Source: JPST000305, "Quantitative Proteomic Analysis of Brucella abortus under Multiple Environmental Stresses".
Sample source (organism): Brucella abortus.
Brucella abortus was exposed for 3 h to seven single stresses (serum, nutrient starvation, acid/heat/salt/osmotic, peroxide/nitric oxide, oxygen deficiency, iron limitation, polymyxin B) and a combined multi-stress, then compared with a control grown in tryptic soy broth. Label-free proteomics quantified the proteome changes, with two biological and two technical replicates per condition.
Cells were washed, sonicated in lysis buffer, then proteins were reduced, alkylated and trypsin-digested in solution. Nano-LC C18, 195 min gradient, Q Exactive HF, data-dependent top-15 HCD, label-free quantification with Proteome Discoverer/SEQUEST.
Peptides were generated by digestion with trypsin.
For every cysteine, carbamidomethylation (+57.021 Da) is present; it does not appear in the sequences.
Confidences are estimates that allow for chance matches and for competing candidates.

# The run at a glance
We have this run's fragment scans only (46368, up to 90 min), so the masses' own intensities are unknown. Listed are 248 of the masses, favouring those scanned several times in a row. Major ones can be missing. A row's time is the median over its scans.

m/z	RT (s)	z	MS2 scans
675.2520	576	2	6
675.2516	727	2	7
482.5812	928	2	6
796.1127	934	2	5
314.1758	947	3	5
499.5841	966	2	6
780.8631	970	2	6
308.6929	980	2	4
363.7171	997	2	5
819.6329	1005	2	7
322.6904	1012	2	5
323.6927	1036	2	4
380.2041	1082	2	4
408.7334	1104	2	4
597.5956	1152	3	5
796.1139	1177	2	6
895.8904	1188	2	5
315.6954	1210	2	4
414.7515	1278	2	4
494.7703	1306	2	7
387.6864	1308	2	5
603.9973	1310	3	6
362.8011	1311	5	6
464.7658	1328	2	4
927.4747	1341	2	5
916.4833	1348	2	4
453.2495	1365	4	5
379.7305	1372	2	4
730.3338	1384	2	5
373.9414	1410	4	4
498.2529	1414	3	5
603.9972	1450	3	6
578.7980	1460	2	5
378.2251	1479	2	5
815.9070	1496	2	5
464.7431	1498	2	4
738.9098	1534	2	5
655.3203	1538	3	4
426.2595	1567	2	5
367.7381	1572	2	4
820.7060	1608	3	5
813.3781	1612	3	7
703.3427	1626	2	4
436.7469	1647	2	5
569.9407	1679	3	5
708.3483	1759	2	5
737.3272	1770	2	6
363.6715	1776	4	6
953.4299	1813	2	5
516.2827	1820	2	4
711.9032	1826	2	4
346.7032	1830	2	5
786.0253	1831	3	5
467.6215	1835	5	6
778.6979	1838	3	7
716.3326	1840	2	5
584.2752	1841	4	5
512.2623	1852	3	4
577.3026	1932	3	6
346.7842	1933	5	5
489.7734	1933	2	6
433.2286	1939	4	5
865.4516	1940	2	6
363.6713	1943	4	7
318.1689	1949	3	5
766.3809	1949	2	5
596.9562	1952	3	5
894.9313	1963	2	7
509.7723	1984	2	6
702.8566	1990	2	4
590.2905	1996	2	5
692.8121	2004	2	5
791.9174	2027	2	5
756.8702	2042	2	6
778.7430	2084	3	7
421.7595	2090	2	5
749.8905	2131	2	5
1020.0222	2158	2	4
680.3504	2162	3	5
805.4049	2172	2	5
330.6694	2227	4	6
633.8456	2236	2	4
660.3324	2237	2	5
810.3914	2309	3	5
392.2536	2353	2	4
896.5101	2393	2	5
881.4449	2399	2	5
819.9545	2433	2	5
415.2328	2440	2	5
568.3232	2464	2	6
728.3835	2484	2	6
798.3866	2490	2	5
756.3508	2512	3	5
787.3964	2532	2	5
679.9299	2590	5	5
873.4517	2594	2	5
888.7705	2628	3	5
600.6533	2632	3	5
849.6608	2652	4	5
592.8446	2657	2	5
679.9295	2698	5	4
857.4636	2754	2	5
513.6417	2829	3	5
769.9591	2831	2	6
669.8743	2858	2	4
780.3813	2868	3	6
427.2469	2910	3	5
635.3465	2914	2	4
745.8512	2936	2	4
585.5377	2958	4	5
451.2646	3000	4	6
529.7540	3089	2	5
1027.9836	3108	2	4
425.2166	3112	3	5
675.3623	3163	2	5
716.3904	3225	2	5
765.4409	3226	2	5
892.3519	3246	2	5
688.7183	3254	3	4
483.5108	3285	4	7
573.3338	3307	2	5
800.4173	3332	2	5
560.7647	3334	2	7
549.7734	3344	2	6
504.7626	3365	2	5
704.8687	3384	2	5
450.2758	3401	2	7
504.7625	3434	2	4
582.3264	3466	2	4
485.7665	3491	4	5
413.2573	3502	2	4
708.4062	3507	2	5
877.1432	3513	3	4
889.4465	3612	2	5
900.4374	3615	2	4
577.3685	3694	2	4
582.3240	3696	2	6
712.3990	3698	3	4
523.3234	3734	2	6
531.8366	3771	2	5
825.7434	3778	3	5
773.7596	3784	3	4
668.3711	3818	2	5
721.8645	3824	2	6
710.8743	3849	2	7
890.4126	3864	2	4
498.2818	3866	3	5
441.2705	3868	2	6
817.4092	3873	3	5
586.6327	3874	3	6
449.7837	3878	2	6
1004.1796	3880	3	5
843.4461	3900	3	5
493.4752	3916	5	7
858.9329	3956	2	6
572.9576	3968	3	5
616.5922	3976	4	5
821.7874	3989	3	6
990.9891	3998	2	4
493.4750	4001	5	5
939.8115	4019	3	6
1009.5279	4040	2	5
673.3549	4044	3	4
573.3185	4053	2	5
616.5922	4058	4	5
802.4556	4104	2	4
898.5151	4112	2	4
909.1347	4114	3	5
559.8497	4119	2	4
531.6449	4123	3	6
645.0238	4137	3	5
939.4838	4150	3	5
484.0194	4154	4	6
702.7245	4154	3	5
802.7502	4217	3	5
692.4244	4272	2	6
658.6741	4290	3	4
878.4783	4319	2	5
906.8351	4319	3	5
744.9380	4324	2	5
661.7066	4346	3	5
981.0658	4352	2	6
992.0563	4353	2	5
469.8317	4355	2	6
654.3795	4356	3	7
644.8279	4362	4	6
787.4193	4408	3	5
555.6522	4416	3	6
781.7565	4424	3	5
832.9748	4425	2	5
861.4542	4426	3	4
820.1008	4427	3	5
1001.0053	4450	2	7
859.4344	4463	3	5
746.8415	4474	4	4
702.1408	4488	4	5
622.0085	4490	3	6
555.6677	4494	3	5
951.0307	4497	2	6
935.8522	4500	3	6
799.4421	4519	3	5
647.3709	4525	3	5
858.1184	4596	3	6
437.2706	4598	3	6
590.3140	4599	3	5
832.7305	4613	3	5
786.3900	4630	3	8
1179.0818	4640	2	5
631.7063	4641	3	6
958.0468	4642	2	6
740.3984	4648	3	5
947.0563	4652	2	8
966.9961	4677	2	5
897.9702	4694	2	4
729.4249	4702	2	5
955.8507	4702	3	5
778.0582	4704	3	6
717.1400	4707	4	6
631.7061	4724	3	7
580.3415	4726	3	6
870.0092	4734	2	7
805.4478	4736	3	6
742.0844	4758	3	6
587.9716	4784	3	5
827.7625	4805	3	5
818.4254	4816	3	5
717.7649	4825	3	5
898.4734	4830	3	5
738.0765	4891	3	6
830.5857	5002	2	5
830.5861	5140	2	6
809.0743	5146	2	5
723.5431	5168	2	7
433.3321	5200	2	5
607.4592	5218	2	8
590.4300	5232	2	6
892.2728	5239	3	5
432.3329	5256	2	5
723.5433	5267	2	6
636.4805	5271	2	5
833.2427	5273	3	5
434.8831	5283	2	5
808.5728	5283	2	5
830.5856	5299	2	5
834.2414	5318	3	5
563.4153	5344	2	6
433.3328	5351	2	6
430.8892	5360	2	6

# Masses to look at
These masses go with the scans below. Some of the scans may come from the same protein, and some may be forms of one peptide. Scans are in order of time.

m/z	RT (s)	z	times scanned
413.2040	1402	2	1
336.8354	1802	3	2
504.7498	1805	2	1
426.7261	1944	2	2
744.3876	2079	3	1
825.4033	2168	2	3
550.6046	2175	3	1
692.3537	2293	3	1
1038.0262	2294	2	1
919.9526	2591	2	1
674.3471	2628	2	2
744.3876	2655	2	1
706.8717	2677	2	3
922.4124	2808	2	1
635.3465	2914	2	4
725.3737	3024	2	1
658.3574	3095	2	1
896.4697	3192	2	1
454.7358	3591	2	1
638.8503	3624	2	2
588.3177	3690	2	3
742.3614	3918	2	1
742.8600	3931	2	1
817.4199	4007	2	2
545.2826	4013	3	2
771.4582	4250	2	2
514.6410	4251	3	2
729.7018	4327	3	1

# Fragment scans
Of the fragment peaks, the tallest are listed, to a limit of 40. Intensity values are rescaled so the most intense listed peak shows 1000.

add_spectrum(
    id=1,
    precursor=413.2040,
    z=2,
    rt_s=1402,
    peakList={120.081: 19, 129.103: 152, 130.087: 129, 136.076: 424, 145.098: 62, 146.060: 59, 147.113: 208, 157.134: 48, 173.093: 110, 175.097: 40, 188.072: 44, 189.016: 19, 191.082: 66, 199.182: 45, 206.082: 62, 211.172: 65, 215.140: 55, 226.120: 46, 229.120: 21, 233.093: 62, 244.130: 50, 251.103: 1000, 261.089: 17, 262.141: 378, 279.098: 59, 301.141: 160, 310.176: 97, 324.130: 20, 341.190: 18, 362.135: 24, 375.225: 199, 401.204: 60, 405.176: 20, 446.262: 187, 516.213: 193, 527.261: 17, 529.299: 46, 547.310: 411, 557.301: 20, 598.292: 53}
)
Shortlist:
* DYTAIDK (99%)
Peak labels: 129.103: y1-H2O | 130.087: y1-NH3 | 136.076: Imm-Y | 145.098: TA-CO internal | 147.113: y1 | 173.093: TA internal | 229.120: ID internal | 244.130: y2-H2O | 251.103: a2 | 261.089: b2-H2O | 262.141: y2 | 279.098: b2 | 362.135: b3-H2O | 375.225: y3 | 401.204: TAID internal | 446.262: y4 | 529.299: y5-H2O | 547.310: y5

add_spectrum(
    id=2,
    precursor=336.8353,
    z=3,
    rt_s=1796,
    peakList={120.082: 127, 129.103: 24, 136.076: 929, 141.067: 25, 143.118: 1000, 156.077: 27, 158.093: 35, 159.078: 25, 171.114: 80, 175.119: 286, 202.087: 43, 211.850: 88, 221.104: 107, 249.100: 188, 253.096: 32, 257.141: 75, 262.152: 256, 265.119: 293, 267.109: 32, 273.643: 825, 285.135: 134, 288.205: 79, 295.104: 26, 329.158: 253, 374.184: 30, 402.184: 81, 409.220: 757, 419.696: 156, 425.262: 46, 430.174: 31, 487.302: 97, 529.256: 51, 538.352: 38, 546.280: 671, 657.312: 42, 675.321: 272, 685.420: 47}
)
Shortlist:
* GLYEHFSR (99%)
Peak labels: 120.082: Imm-F | 136.076: Imm-Y | 143.118: a2 | 158.093: y1-NH3 | 171.114: b2 | 175.119: y1 | 249.100: EH-H2O internal | 257.141: HF-CO internal | 262.152: y2 | 267.109: EH internal | 273.643: y4++ | 285.135: HF internal | 329.158: y5-H2O++ | 374.184: b6++ | 409.220: y3 | 419.696: y6++ | 430.174: YEH internal | 529.256: y4-NH3 | 546.280: y4 | 657.312: y5-H2O | 675.321: y5

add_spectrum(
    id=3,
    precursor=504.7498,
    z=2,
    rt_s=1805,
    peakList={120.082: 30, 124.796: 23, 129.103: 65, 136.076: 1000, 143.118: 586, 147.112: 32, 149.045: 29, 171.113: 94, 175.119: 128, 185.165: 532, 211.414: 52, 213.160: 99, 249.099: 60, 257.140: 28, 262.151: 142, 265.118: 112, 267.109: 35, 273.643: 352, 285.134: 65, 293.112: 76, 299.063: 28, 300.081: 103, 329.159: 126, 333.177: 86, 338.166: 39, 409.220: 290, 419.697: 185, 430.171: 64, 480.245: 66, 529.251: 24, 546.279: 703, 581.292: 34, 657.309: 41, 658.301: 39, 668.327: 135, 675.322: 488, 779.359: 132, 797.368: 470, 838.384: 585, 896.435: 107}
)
The same neutral mass as scan 2, in a different charge state and at about the same time. Shared peaks include that scan's b2, y1, y2, y3, y4, y4++, y5 and y6++.
Shortlist:
* GLYEHFSR (99%)
Peak labels: 120.082: Imm-F | 136.076: Imm-Y | 143.118: a2 | 171.113: b2 | 175.119: y1 | 249.099: EH-H2O internal | 257.140: HF-CO internal | 262.151: y2 | 265.118: YE-CO internal | 267.109: EH internal | 273.643: y4++ | 285.134: HF internal | 293.112: YE internal | 329.159: y5-H2O++ | 338.166: y5++ | 409.220: y3 | 419.697: y6++ | 430.171: YEH internal | 529.251: y4-NH3 | 546.279: y4 | 657.309: y5-H2O | 658.301: y5-NH3 | 675.322: y5 | 838.384: y6
Probably co-isolated: LVESTFADK (2+), giving 147.112: y1 | 213.160: b2 | 333.177: y3 | 480.245: y4 | 581.292: y5 | 668.327: y6 | 797.368: y7 | 896.435: y8

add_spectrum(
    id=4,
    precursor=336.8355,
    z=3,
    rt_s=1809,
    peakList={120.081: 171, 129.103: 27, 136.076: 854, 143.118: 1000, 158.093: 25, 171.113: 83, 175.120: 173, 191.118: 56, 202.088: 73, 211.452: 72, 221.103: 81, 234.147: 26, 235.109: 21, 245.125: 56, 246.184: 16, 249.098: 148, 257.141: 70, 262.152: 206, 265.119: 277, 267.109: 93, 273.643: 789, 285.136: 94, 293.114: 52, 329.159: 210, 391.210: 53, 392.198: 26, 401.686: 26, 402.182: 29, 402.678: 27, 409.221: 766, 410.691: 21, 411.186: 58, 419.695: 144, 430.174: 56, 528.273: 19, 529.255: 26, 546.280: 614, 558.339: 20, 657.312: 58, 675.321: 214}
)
Same neutral mass as scan 3, at another charge and at about the same time. Recurring here: scan 3's b2, y1, y2, y3, y4, y4++, y5 and y6++.
Shortlist:
* GLYEHFSR (99%)
Peak labels: 120.081: Imm-F | 136.076: Imm-Y | 143.118: a2 | 158.093: y1-NH3 | 171.113: b2 | 175.120: y1 | 235.109: FS internal | 245.125: y2-NH3 | 249.098: EH-H2O internal | 257.141: HF-CO internal | 262.152: y2 | 265.119: YE-CO internal | 267.109: EH internal | 273.643: y4++ | 285.136: HF internal | 293.114: YE internal | 329.159: y5-H2O++ | 391.210: y3-H2O | 392.198: y3-NH3 | 409.221: y3 | 410.691: y6-H2O++ | 411.186: y6-NH3++ | 419.695: y6++ | 430.174: YEH internal | 528.273: y4-H2O | 529.255: y4-NH3 | 546.280: y4 | 657.312: y5-H2O | 675.321: y5

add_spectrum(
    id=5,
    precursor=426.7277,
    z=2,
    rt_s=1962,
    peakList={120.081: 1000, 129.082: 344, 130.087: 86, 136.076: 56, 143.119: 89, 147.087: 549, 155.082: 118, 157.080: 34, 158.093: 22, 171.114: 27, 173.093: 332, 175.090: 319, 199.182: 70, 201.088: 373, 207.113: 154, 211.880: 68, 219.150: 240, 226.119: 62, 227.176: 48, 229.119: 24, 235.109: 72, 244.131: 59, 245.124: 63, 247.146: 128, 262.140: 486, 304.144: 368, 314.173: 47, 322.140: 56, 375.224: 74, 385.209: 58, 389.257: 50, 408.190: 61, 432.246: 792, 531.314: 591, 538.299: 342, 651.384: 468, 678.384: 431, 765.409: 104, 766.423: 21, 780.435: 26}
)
Shortlist:
* SSFVGIDK (99%)
Peak labels: 120.081: Imm-F | 130.087: y1-NH3 | 143.119: GI-CO internal | 171.114: GI internal | 207.113: SF-CO internal | 219.150: FV-CO internal | 229.119: ID internal | 235.109: SF internal | 244.131: y2-H2O | 247.146: FV internal | 262.140: y2 | 322.140: b3 | 375.224: y3 | 385.209: VGID internal | 432.246: y4 | 531.314: y5 | 678.384: y6 | 765.409: y7

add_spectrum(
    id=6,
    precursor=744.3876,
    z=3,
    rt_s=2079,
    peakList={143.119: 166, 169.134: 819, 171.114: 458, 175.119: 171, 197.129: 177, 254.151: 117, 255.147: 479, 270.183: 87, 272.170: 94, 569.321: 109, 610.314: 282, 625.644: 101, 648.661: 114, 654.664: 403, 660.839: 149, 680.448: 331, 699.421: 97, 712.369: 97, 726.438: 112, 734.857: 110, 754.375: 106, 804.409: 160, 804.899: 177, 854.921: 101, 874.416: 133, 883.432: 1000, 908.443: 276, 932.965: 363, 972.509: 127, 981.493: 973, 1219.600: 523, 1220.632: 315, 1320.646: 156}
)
Shortlist:
* GLVPVGTTGETPTLSHDEHKR (99%)
Peak labels: 143.119: a2 | 169.134: VP-CO internal | 171.114: b2 | 175.119: y1 | 197.129: VP internal | 254.151: PVG internal | 270.183: b3 | 569.321: y4 | 610.314: y10++ | 654.664: y18+++ | 660.839: y11++ | 854.921: y15++ | 874.416: y16-H2O++ | 883.432: y16++ | 908.443: y7 | 932.965: y17++ | 981.493: y18++

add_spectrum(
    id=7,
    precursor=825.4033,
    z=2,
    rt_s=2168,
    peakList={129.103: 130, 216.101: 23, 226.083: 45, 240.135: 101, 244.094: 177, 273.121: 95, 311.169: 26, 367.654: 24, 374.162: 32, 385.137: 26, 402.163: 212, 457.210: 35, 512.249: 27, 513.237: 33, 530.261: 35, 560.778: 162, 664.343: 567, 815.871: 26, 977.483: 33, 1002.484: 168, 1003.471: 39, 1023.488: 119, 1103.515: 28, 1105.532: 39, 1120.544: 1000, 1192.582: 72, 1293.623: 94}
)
Shortlist:
* TGNEKPPFDPYASAR (90%)
Peak labels: 226.083: NE-H2O internal | 244.094: NE internal | 273.121: b3 | 385.137: b4-NH3 | 402.163: b4 | 457.210: PPFD internal | 512.249: y9++ | 513.237: b5-NH3 | 530.261: b5 | 560.778: y10++ | 664.343: y6 | 1023.488: y9 | 1103.515: y10-NH3 | 1120.544: y10

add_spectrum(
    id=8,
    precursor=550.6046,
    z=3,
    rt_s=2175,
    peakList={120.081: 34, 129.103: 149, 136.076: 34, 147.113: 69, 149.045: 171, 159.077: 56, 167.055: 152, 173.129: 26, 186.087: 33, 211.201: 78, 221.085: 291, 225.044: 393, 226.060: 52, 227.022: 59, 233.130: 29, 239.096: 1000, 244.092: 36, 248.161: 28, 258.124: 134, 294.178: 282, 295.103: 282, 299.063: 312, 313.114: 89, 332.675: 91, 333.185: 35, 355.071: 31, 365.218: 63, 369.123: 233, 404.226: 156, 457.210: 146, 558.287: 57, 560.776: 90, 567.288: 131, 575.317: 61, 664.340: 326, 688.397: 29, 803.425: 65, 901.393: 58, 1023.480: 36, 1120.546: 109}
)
The same neutral mass as scan 7, in a different charge state and at about the same time. Recurring here: that scan's y6, y9, y10 and y10++.
Shortlist:
* TGNEKPPFDPYASAR (99%)
Peak labels: 120.081: Imm-F | 136.076: Imm-Y | 159.077: b2 | 332.675: y6++ | 333.185: y3 | 404.226: y4 | 560.776: y10++ | 567.288: y5 | 664.340: y6 | 1023.480: y9 | 1120.546: y10

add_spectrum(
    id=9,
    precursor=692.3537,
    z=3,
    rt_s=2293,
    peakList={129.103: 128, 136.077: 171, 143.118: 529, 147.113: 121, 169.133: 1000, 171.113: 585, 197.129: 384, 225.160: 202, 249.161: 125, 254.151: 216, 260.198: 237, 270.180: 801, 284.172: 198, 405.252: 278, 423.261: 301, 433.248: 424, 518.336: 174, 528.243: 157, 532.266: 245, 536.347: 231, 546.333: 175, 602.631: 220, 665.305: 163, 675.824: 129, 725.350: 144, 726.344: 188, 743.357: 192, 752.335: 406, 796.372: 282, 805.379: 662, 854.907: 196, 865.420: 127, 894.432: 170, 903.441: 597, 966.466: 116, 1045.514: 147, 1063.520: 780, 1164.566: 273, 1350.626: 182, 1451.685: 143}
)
Relative to scan 6, this peptide measures about 156.10 Da lighter. The peaks in common include that scan's b2 and b3. Shifted by that mass, divided by the ion's charge: scan 6's y7 to 752.335 (y6 here), y10++ to 532.266 (y9++ here), y16++ to 805.379 (y15++ here), y17++ to 854.907 (y16++ here), y18++ to 903.441 (y17++ here).
Shortlist:
* GLVPVGTTGETPTLSHDEHK (99%)
Peak labels: 129.103: y1-H2O | 143.118: a2 | 147.113: y1 | 169.133: VP-CO internal | 171.113: b2 | 197.129: VP internal | 254.151: PVG internal | 270.180: b3 | 284.172: y2 | 528.243: y4 | 532.266: y9++ | 602.631: y17+++ | 665.305: y5 | 675.824: y12++ | 726.344: y13++ | 752.335: y6 | 796.372: y15-H2O++ | 805.379: y15++ | 854.907: y16++ | 865.420: y7 | 894.432: y17-H2O++ | 903.441: y17++ | 966.466: y8 | 1045.514: y9-H2O | 1063.520: y9 | 1164.566: y10 | 1350.626: y12 | 1451.685: y13

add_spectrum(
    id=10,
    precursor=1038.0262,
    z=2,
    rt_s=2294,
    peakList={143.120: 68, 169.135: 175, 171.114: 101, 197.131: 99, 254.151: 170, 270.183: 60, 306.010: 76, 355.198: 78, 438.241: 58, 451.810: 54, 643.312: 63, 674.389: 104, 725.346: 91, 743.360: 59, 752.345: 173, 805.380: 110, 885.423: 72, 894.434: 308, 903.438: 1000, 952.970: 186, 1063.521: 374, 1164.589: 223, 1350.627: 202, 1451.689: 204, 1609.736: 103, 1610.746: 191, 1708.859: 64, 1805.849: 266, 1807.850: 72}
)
Same neutral mass as scan 9, in a different charge state and at about the same time. Recurring here: scan 9's b2, b3, y6, y9, y12, y13, y15++ and y17++.
Shortlist:
* GLVPVGTTGETPTLSHDEHK (90%)
Peak labels: 143.120: a2 | 169.135: VP-CO internal | 171.114: b2 | 197.131: VP internal | 254.151: PVG internal | 270.183: b3 | 355.198: PVGT internal | 752.345: y6 | 805.380: y15++ | 894.434: y17-H2O++ | 903.438: y17++ | 952.970: y18++ | 1063.521: y9 | 1350.627: y12 | 1451.689: y13 | 1609.736: y15 | 1610.746: y15 M+1 | 1805.849: y17

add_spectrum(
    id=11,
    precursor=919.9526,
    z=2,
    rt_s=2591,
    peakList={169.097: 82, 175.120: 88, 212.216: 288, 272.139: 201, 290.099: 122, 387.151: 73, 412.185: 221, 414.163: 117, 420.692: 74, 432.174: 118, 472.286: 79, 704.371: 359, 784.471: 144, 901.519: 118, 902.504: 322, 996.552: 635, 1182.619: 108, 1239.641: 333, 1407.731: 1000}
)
Shortlist:
* SSDAAPAGGEPDNVVSLPR (90%)
Peak labels: 169.097: AP internal | 175.120: y1 | 290.099: b3 | 412.185: PAGGE internal | 414.163: b5-H2O | 432.174: b5 | 472.286: y4 | 704.371: y14++ | 784.471: y7 | 996.552: y9 | 1182.619: y11 | 1239.641: y12 | 1407.731: y14

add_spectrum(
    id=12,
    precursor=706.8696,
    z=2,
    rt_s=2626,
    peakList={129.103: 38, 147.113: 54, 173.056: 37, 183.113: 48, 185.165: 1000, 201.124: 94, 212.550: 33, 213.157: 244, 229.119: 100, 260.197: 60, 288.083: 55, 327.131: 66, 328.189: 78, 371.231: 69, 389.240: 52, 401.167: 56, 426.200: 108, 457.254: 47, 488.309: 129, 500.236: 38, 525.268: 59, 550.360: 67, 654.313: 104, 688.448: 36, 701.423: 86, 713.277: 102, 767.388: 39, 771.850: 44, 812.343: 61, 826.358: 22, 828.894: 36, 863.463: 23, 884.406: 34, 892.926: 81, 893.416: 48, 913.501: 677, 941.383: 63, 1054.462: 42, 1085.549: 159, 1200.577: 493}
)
Shortlist:
* VIDGDPDNVVEIK (99%)
Peak labels: 129.103: y1-H2O | 147.113: y1 | 173.056: DG internal | 185.165: a2 | 201.124: ID-CO internal | 213.157: b2 | 229.119: ID internal | 260.197: y2 | 288.083: DGD internal | 327.131: PDN internal | 328.189: b3 | 371.231: y3-H2O | 389.240: y3 | 401.167: IDGD internal | 426.200: PDNV internal | 457.254: y8++ | 488.309: y4 | 500.236: b5 | 525.268: PDNVV internal | 654.313: PDNVVE internal | 701.423: y6 | 826.358: b8 | 913.501: y8 | 1085.549: y10 | 1200.577: y11

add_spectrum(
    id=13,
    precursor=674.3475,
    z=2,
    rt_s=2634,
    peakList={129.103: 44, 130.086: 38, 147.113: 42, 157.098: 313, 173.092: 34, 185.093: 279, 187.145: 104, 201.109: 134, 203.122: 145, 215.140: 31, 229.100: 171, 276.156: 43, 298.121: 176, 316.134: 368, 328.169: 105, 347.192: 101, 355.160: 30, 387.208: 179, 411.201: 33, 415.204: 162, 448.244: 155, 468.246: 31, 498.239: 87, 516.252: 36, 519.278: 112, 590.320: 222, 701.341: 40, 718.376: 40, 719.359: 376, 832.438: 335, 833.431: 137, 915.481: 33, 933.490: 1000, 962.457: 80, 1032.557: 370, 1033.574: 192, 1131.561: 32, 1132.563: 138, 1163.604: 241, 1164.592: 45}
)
Shortlist:
* SPMVTIEAATAEK (99%)
Peak labels: 129.103: y1-H2O | 130.086: y1-NH3 | 147.113: y1 | 157.098: a2 | 173.092: AT internal | 185.093: b2 | 187.145: TI-CO internal | 215.140: TI internal | 229.100: PM internal | 276.156: y2 | 298.121: b3-H2O | 316.134: b3 | 328.169: PMV internal | 347.192: y3 | 387.208: a4 | 415.204: b4 | 448.244: y4 | 498.239: b5-H2O | 516.252: b5 | 519.278: y5 | 590.320: y6 | 701.341: y7-H2O | 719.359: y7 | 832.438: y8 | 915.481: y9-H2O | 933.490: y9 | 1032.557: y10 | 1163.604: y11

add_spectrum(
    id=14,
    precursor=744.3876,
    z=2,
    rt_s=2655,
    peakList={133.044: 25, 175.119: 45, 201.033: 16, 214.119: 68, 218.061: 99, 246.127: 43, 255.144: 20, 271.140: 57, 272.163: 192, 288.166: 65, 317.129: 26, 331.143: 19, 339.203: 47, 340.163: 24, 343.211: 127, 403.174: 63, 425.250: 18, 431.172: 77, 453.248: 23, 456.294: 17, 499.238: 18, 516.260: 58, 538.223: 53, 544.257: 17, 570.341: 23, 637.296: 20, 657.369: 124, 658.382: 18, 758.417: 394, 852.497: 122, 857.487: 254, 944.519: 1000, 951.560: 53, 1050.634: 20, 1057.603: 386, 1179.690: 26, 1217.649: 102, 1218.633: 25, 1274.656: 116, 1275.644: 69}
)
Shortlist:
* GGVGCISVTSNIAPR (99%)
Peak labels: 133.044: Imm-C(cam) | 175.119: y1 | 214.119: b3 | 218.061: GC internal | 255.144: y2-NH3 | 271.140: b4 | 317.129: VGC internal | 331.143: GCI internal | 343.211: y3 | 403.174: a5 | 431.172: b5 | 456.294: y4 | 516.260: a6 | 544.257: b6 | 570.341: y5 | 657.369: y6 | 758.417: y7 | 857.487: y8 | 944.519: y9 | 1057.603: y10 | 1274.656: y12

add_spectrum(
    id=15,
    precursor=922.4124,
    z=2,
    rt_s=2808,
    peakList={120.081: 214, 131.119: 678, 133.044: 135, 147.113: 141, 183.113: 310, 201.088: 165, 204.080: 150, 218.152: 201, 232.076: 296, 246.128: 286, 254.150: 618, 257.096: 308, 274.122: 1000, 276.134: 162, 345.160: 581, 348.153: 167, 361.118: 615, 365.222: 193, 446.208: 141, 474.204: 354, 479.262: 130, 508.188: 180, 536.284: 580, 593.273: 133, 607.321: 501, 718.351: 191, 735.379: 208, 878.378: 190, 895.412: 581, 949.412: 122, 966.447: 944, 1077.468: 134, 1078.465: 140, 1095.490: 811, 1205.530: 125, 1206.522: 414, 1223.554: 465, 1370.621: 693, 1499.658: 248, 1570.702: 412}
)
Shortlist:
* LCAEFQEACQAGNFAK (99%)
Peak labels: 120.081: Imm-F | 133.044: Imm-C(cam) | 147.113: y1 | 201.088: AE internal | 204.080: CA-CO internal | 218.152: y2 | 232.076: CA internal | 246.128: a2 | 274.122: b2 | 276.134: FQ internal | 345.160: b3 | 348.153: AEF internal | 361.118: CAE internal | 365.222: y3 | 446.208: a4 | 474.204: b4 | 479.262: y4 | 508.188: CAEF internal | 536.284: y5 | 607.321: y6 | 718.351: y7-NH3 | 735.379: y7 | 878.378: b7 | 895.412: y8 | 949.412: b8 | 966.447: y9 | 1078.465: y10-NH3 | 1095.490: y10 | 1205.530: y11-H2O | 1206.522: y11-NH3 | 1223.554: y11 | 1370.621: y12 | 1499.658: y13 | 1570.702: y14

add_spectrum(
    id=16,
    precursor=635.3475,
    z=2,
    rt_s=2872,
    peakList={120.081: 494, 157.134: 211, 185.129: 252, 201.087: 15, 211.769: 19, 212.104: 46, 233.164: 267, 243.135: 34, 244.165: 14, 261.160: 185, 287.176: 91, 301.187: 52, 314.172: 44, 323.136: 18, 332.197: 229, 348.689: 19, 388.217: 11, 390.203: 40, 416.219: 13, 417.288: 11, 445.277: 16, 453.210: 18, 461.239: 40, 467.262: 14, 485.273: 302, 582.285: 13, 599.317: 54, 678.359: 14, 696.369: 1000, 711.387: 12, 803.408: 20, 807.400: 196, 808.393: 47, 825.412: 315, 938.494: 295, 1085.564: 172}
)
Shortlist:
* ALFLEPNPSGPK (99%)
Peak labels: 120.081: Imm-F | 157.134: a2 | 185.129: b2 | 212.104: PN internal | 233.164: LF-CO internal | 243.135: LE internal | 244.165: y2 | 261.160: LF internal | 301.187: y3 | 332.197: b3 | 348.689: y7++ | 388.217: y4 | 390.203: FLE internal | 417.288: a4 | 445.277: b4 | 453.210: PNPSG internal | 461.239: y9-NH3++ | 467.262: y5-H2O | 485.273: y5 | 582.285: y6-NH3 | 599.317: y6 | 678.359: y7-H2O | 696.369: y7 | 807.400: y8-H2O | 808.393: y8-NH3 | 825.412: y8 | 938.494: y9 | 1085.564: y10

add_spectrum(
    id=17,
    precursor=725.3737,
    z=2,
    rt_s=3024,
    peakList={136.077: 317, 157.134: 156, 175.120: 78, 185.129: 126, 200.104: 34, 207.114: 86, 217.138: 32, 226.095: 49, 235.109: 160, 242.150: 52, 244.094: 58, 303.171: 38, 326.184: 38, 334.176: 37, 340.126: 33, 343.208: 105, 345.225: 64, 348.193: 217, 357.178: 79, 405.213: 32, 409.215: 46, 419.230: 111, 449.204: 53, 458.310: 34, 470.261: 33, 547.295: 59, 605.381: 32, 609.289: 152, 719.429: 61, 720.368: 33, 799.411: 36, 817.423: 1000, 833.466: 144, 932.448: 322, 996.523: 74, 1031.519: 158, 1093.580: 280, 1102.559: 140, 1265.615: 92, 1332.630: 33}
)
Shortlist:
* AIYAVDPTFEPAR (99%)
Peak labels: 136.077: Imm-Y | 157.134: a2 | 175.120: y1 | 185.129: b2 | 207.114: YA-CO internal | 235.109: YA internal | 326.184: y3-NH3 | 334.176: YAV internal | 343.208: y3 | 348.193: b3 | 409.215: y7++ | 419.230: b4 | 449.204: YAVD internal | 720.368: y6 | 799.411: y7-H2O | 817.423: y7 | 932.448: y8 | 1031.519: y9 | 1102.559: y10 | 1265.615: y11
Probably co-isolated: ENNPYNNFIAVR (2+), giving 244.094: b2 | 345.225: y3 | 458.310: y4 | 605.381: y5 | 833.466: y7 | 996.523: y8 | 1093.580: y9

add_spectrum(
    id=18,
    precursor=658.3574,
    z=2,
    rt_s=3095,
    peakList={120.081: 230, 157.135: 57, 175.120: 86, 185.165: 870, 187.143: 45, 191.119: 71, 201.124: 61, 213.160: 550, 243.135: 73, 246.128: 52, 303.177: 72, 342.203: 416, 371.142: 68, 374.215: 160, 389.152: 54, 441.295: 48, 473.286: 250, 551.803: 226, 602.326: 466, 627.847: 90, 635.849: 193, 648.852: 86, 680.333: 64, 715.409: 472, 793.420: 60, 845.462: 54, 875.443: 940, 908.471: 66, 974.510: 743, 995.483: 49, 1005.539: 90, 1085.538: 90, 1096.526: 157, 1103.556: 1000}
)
Shortlist:
* VIEVCIEVAAGR (99%)
Peak labels: 175.120: y1 | 185.165: a2 | 213.160: b2 | 243.135: IE internal | 303.177: y3 | 342.203: b3 | 371.142: EVC-H2O internal | 374.215: y4 | 389.152: EVC internal | 473.286: y5 | 602.326: y6 | 715.409: y7 | 875.443: y8 | 974.510: y9 | 1085.538: y10-H2O | 1103.556: y10
Probably co-isolated: FATSDLNDLYR (2+), giving 680.333: y5 | 793.420: y6 | 995.483: y8 | 1096.526: y9

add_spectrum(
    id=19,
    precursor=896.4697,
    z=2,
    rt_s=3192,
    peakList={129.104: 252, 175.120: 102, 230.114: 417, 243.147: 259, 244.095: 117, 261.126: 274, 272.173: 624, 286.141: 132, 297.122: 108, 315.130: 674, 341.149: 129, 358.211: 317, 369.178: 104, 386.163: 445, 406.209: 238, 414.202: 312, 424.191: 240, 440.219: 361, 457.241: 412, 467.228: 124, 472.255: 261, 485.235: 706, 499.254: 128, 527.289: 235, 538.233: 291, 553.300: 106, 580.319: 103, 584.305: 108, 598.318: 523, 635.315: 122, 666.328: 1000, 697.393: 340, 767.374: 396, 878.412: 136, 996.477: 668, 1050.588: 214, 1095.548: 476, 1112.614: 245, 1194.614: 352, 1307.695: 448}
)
Shortlist:
* AGADAVLVVTPYYNKPN (99%)
Peak labels: 230.114: y2 | 243.147: NK internal | 286.141: DAV internal | 297.122: b4-H2O | 315.130: b4 | 358.211: y3 | 386.163: b5 | 406.209: YNK internal | 457.241: a6 | 467.228: b6-H2O | 472.255: y4 | 485.235: b6 | 538.233: PYYN internal | 598.318: b7 | 635.315: y5 | 666.328: PYYNK internal | 697.393: b8 | 878.412: y7-NH3 | 996.477: y8 | 1095.548: y9 | 1194.614: y10 | 1307.695: y11

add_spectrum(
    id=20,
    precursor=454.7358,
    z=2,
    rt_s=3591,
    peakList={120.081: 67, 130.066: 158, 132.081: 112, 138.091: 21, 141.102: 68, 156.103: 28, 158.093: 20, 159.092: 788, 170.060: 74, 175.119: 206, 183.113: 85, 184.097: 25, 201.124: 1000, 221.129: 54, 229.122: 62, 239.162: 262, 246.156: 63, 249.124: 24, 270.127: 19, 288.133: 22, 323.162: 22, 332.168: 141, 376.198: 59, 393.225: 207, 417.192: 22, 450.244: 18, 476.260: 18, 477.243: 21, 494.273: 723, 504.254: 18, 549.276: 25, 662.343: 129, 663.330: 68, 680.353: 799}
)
Shortlist:
* DLWTFAR (99%)
Peak labels: 120.081: Imm-F | 158.093: y1-NH3 | 159.092: Imm-W | 175.119: y1 | 201.124: a2 | 221.129: TF-CO internal | 229.122: b2 | 246.156: y2 | 249.124: TF internal | 270.127: WT-H2O internal | 288.133: WT internal | 332.168: y5-NH3++ | 376.198: y3-NH3 | 393.225: y3 | 476.260: y4-H2O | 477.243: y4-NH3 | 494.273: y4 | 662.343: y5-H2O | 663.330: y5-NH3 | 680.353: y5

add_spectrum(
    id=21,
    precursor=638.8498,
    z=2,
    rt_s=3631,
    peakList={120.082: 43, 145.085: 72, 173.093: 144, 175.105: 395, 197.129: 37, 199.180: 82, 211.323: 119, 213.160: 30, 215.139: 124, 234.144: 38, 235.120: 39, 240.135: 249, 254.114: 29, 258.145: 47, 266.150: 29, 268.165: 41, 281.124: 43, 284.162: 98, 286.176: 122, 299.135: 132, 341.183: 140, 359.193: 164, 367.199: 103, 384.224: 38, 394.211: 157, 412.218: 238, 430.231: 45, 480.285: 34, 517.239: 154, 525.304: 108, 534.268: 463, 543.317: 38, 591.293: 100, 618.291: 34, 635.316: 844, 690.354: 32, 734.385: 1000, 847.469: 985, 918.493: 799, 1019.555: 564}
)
Shortlist:
* GSITALVTPFDR (99%)
Peak labels: 120.082: Imm-F | 173.093: TA internal | 197.129: IT-H2O internal | 213.160: LV internal | 215.139: IT internal | 240.135: b3-H2O | 258.145: b3 | 268.165: ITA-H2O internal | 286.176: ITA internal | 341.183: b4-H2O | 359.193: b4 | 412.218: b5-H2O | 430.231: b5 | 517.239: y4-NH3 | 525.304: b6-H2O | 534.268: y4 | 543.317: b6 | 618.291: y5-NH3 | 635.316: y5 | 734.385: y6 | 847.469: y7 | 1019.555: y9

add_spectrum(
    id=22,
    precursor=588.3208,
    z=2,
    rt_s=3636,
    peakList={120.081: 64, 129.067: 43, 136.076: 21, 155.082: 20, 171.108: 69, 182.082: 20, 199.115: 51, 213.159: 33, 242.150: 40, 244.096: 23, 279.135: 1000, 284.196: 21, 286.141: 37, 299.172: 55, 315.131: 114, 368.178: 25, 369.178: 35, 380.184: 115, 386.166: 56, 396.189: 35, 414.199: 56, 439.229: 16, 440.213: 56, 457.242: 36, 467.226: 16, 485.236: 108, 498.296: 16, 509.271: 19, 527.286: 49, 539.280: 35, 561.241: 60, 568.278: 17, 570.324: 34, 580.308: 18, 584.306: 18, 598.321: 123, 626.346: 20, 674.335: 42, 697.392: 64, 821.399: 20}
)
Against scan 19, this peptide measures about 616.30 Da lighter. The peaks in common include scan 19's b4, b5, b6, b7 and b8. Moved by the same mass: that scan's y8 to 380.184 (y3 here).
Shortlist:
* AGADAVLVVTPY (99%)
Peak labels: 129.067: b2 | 136.076: Imm-Y | 182.082: y1 | 213.159: VL internal | 244.096: GAD internal | 279.135: y2 | 284.196: AVL internal | 286.141: DAV internal | 315.131: b4 | 380.184: y3 | 386.166: b5 | 457.242: a6 | 467.226: b6-H2O | 485.236: b6 | 570.324: a7 | 580.308: b7-H2O | 598.321: b7 | 697.392: b8

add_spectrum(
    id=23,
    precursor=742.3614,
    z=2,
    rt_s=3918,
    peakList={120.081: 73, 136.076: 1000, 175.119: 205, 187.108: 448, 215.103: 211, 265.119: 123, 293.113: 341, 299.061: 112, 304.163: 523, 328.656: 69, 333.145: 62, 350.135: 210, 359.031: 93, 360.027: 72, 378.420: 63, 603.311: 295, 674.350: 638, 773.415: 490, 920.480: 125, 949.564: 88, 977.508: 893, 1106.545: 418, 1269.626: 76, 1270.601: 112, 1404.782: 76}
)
Shortlist:
* DVYEGFVAAIDER (99%)
Peak labels: 120.081: Imm-F | 136.076: Imm-Y | 175.119: y1 | 187.108: a2 | 215.103: b2 | 265.119: YE-CO internal | 293.113: YE internal | 304.163: y2 | 350.135: YEG internal | 603.311: y5 | 674.350: y6 | 773.415: y7 | 920.480: y8 | 977.508: y9 | 1106.545: y10 | 1269.626: y11

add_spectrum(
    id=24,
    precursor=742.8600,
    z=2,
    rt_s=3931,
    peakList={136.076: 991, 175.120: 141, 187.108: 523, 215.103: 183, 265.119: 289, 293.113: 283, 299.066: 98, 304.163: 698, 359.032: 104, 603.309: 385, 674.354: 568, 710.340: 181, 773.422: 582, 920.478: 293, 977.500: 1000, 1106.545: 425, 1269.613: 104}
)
Shortlist:
* DVYEGFVAAIDER selected as M+1 (99%)
Peak labels: 136.076: Imm-Y | 175.120: y1 | 187.108: a2 | 215.103: b2 | 265.119: YE-CO internal | 293.113: YE internal | 304.163: y2 | 603.309: y5 | 674.354: y6 | 773.422: y7 | 920.478: y8 | 977.500: y9 | 1106.545: y10 | 1269.613: y11

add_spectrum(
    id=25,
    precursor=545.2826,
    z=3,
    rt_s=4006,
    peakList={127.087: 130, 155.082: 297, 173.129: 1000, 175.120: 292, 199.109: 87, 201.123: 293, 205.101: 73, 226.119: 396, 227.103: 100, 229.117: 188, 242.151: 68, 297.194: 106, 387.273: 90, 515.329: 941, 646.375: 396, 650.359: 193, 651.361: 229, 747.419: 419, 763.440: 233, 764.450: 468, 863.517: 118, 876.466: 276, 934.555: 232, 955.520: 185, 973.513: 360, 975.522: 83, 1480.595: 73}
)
Shortlist:
* SIIDMTPETMGALVR (99%)
Peak labels: 173.129: a2 | 175.120: y1 | 199.109: TP internal | 201.123: b2 | 227.103: PE internal | 229.117: ID internal | 242.151: GAL internal | 387.273: y3 | 515.329: y5 | 646.375: y6 | 747.419: y7 | 876.466: y8 | 955.520: y9-H2O | 973.513: y9

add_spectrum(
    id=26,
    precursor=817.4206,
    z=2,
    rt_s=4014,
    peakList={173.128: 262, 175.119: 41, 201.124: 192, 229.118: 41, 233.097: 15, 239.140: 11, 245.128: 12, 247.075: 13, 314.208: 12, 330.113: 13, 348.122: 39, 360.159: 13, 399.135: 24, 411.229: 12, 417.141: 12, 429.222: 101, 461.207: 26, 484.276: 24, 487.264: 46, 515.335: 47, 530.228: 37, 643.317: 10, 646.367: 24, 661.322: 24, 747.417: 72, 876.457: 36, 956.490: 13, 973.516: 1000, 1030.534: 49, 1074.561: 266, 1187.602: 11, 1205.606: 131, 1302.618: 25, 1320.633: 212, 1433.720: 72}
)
The same neutral mass as scan 25, at another charge and at about the same time. The peaks in common include that scan's b2, y1, y5, y6, y7, y8 and y9.
Shortlist:
* SIIDMTPETMGALVR (99%)
Peak labels: 173.128: a2 | 175.119: y1 | 201.124: b2 | 229.118: ID internal | 233.097: MT internal | 247.075: DM internal | 314.208: b3 | 330.113: DMT-H2O internal | 348.122: DMT internal | 360.159: IDM internal | 411.229: b4-H2O | 461.207: IDMT internal | 487.264: y9++ | 515.335: y5 | 643.317: b6-H2O | 646.367: y6 | 661.322: b6 | 747.417: y7 | 876.457: y8 | 956.490: y9-NH3 | 973.516: y9 | 1074.561: y10 | 1187.602: y11-H2O | 1205.606: y11 | 1302.618: y12-H2O | 1320.633: y12 | 1433.720: y13

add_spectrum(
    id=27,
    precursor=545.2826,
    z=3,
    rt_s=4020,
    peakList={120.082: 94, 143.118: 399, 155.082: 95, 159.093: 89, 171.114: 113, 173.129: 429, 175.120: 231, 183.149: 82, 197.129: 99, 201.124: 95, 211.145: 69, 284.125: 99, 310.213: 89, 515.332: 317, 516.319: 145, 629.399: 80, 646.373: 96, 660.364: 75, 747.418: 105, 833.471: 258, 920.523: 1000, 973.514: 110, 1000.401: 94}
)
Same precursor as scan 25 and at about the same time. Recurring here: that scan's b2, y1, y5, y6, y7 and y9.
Shortlist:
* SIIDMTPETMGALVR (90%)
Peak labels: 173.129: a2 | 175.120: y1 | 201.124: b2 | 515.332: y5 | 646.373: y6 | 747.418: y7 | 973.514: y9

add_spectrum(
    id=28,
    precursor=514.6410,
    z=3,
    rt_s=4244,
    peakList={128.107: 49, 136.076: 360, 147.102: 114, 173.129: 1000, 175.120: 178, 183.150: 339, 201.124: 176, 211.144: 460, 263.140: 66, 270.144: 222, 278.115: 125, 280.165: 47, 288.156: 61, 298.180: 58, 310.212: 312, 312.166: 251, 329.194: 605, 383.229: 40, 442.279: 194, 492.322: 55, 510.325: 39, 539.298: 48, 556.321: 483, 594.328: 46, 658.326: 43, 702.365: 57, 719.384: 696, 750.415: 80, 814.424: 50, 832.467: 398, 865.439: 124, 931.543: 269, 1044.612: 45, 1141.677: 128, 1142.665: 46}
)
Shortlist:
* SISIPLVIYNIPGR (99%)
Peak labels: 136.076: Imm-Y | 173.129: a2 | 175.120: y1 | 183.150: IP-CO internal | 201.124: b2 | 211.144: IP internal | 270.144: b3-H2O | 278.115: YN internal | 280.165: SIP-H2O internal | 288.156: b3 | 298.180: SIP internal | 310.212: PLV internal | 312.166: y3-NH3 | 329.194: y3 | 383.229: b4-H2O | 442.279: y4 | 539.298: y5-NH3 | 556.321: y5 | 702.365: y6-NH3 | 719.384: y6 | 832.467: y7 | 931.543: y8 | 1141.677: y10

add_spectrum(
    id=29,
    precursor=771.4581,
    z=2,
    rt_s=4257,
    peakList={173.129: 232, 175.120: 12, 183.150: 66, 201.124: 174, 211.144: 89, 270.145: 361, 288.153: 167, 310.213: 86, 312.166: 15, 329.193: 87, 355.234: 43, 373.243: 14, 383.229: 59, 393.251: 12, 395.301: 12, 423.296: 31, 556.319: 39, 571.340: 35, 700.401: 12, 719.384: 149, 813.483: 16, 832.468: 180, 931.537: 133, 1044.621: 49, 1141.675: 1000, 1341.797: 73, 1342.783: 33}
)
The same neutral mass as scan 28, in a different charge state and at about the same time. Recurring here: that scan's b3, y1, y3, y5, y6, y7, y8 and y10.
Shortlist:
* SISIPLVIYNIPGR (99%)
Peak labels: 173.129: a2 | 175.120: y1 | 183.150: IP-CO internal | 201.124: b2 | 211.144: IP internal | 270.145: b3-H2O | 288.153: b3 | 310.213: PLV internal | 312.166: y3-NH3 | 329.193: y3 | 383.229: b4-H2O | 423.296: IPLV internal | 556.319: y5 | 571.340: y10++ | 700.401: PLVIYN internal | 719.384: y6 | 832.468: y7 | 931.537: y8 | 1044.621: y9 | 1141.675: y10 | 1341.797: y12

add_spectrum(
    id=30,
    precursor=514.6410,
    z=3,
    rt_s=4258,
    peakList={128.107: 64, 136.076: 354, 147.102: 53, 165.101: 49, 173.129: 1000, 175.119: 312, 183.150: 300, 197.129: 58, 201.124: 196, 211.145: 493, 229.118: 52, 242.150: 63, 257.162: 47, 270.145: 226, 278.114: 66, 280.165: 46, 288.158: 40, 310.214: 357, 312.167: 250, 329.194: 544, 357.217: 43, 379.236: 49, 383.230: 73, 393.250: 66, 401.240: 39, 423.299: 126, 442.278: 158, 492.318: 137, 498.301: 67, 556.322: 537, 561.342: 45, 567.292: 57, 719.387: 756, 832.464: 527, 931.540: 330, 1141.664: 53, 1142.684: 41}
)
The same precursor as scan 28 and at about the same time. Shared peaks include scan 28's b3, y1, y3, y4, y5, y6, y7 and y8.
Shortlist:
* SISIPLVIYNIPGR (99%)
Peak labels: 136.076: Imm-Y | 165.101: y3++ | 173.129: a2 | 175.119: y1 | 183.150: IP-CO internal | 201.124: b2 | 211.145: IP internal | 270.145: b3-H2O | 278.114: YN internal | 288.158: b3 | 310.214: PLV internal | 312.167: y3-NH3 | 329.194: y3 | 383.230: b4-H2O | 401.240: b4 | 423.299: IPLV internal | 442.278: y4 | 556.322: y5 | 719.387: y6 | 832.464: y7 | 931.540: y8

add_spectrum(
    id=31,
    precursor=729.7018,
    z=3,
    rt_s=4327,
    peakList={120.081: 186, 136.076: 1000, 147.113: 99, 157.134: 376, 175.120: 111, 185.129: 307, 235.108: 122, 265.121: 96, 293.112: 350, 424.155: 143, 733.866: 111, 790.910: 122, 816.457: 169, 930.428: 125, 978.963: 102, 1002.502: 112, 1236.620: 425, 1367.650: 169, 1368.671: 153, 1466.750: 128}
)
Shortlist:
* IAYEMIVMSFADGDREVLK (90%)
Peak labels: 120.081: Imm-F | 136.076: Imm-Y | 147.113: y1 | 157.134: a2 | 185.129: b2 | 235.108: AY internal | 293.112: YE internal | 424.155: YEM internal | 733.866: y13++ | 816.457: y7 | 1236.620: y11 | 1367.650: y12 | 1466.750: y13

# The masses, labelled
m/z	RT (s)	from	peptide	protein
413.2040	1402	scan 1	DYTAIDK	Calcium-binding EF-hand (Q2YQZ9)
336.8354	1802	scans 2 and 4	GLYEHFSR	dapA
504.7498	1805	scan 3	GLYEHFSR	dapA
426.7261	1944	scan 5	SSFVGIDK	Calcium-binding EF-hand (Q2YQZ9)
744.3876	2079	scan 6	GLVPVGTTGETPTLSHDEHKR	dapA
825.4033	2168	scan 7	TGNEKPPFDPYASAR	Calcium-binding EF-hand (Q2YQZ9)
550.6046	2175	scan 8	TGNEKPPFDPYASAR	Calcium-binding EF-hand (Q2YQZ9)
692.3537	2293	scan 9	GLVPVGTTGETPTLSHDEHK	dapA
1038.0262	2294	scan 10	GLVPVGTTGETPTLSHDEHK	dapA
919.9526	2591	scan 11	SSDAAPAGGEPDNVVSLPR	Calcium-binding EF-hand (Q2YQZ9)
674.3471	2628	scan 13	SPMVTIEAATAEK	dapA
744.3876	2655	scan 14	GGVGCISVTSNIAPR	dapA
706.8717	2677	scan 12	VIDGDPDNVVEIK	Calcium-binding EF-hand (Q2YQZ9)
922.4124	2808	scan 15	LCAEFQEACQAGNFAK	dapA
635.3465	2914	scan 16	ALFLEPNPSGPK	dapA
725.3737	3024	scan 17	AIYAVDPTFEPAR	Calcium-binding EF-hand (Q2YQZ9)
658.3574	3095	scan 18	VIEVCIEVAAGR	dapA
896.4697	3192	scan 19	AGADAVLVVTPYYNKPN	dapA
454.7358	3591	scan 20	DLWTFAR	Calcium-binding EF-hand (Q2YQZ9)
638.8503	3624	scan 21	GSITALVTPFDR	dapA
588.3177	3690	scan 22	AGADAVLVVTPY	dapA
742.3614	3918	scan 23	DVYEGFVAAIDER	Calcium-binding EF-hand (Q2YQZ9)
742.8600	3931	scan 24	DVYEGFVAAIDER selected as M+1	Calcium-binding EF-hand (Q2YQZ9)
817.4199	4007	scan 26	SIIDMTPETMGALVR	dapA
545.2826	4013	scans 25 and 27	SIIDMTPETMGALVR	dapA
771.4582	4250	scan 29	SISIPLVIYNIPGR	dapA
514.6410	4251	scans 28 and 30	SISIPLVIYNIPGR	dapA
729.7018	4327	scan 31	IAYEMIVMSFADGDREVLK	Calcium-binding EF-hand (Q2YQZ9)

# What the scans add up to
- Scans 1, 5, 7, 8, 11, 12, 17, 20, 23, 24 and 31: 9 peptides of Calcium-binding EF-hand (BAB1_2075, Q2YQZ9). These scans cover residues 34-67, 73-79, 93-105, 112-130, 136-148, 157-164 and 198-217 of its 235 residues.
- Scans 2, 3, 4, 6, 9, 10, 13, 14, 15, 16, 18, 19, 21, 22, 25, 26, 27, 28, 29 and 30: 13 peptides of 4-hydroxy-tetrahydrodipicolinate synthase (dapA, Q57E96). These scans cover residues 4-15, 38-70, 95-111, 114-121, 125-153, 199-229, 243-254 and 269-281 of its 293 residues.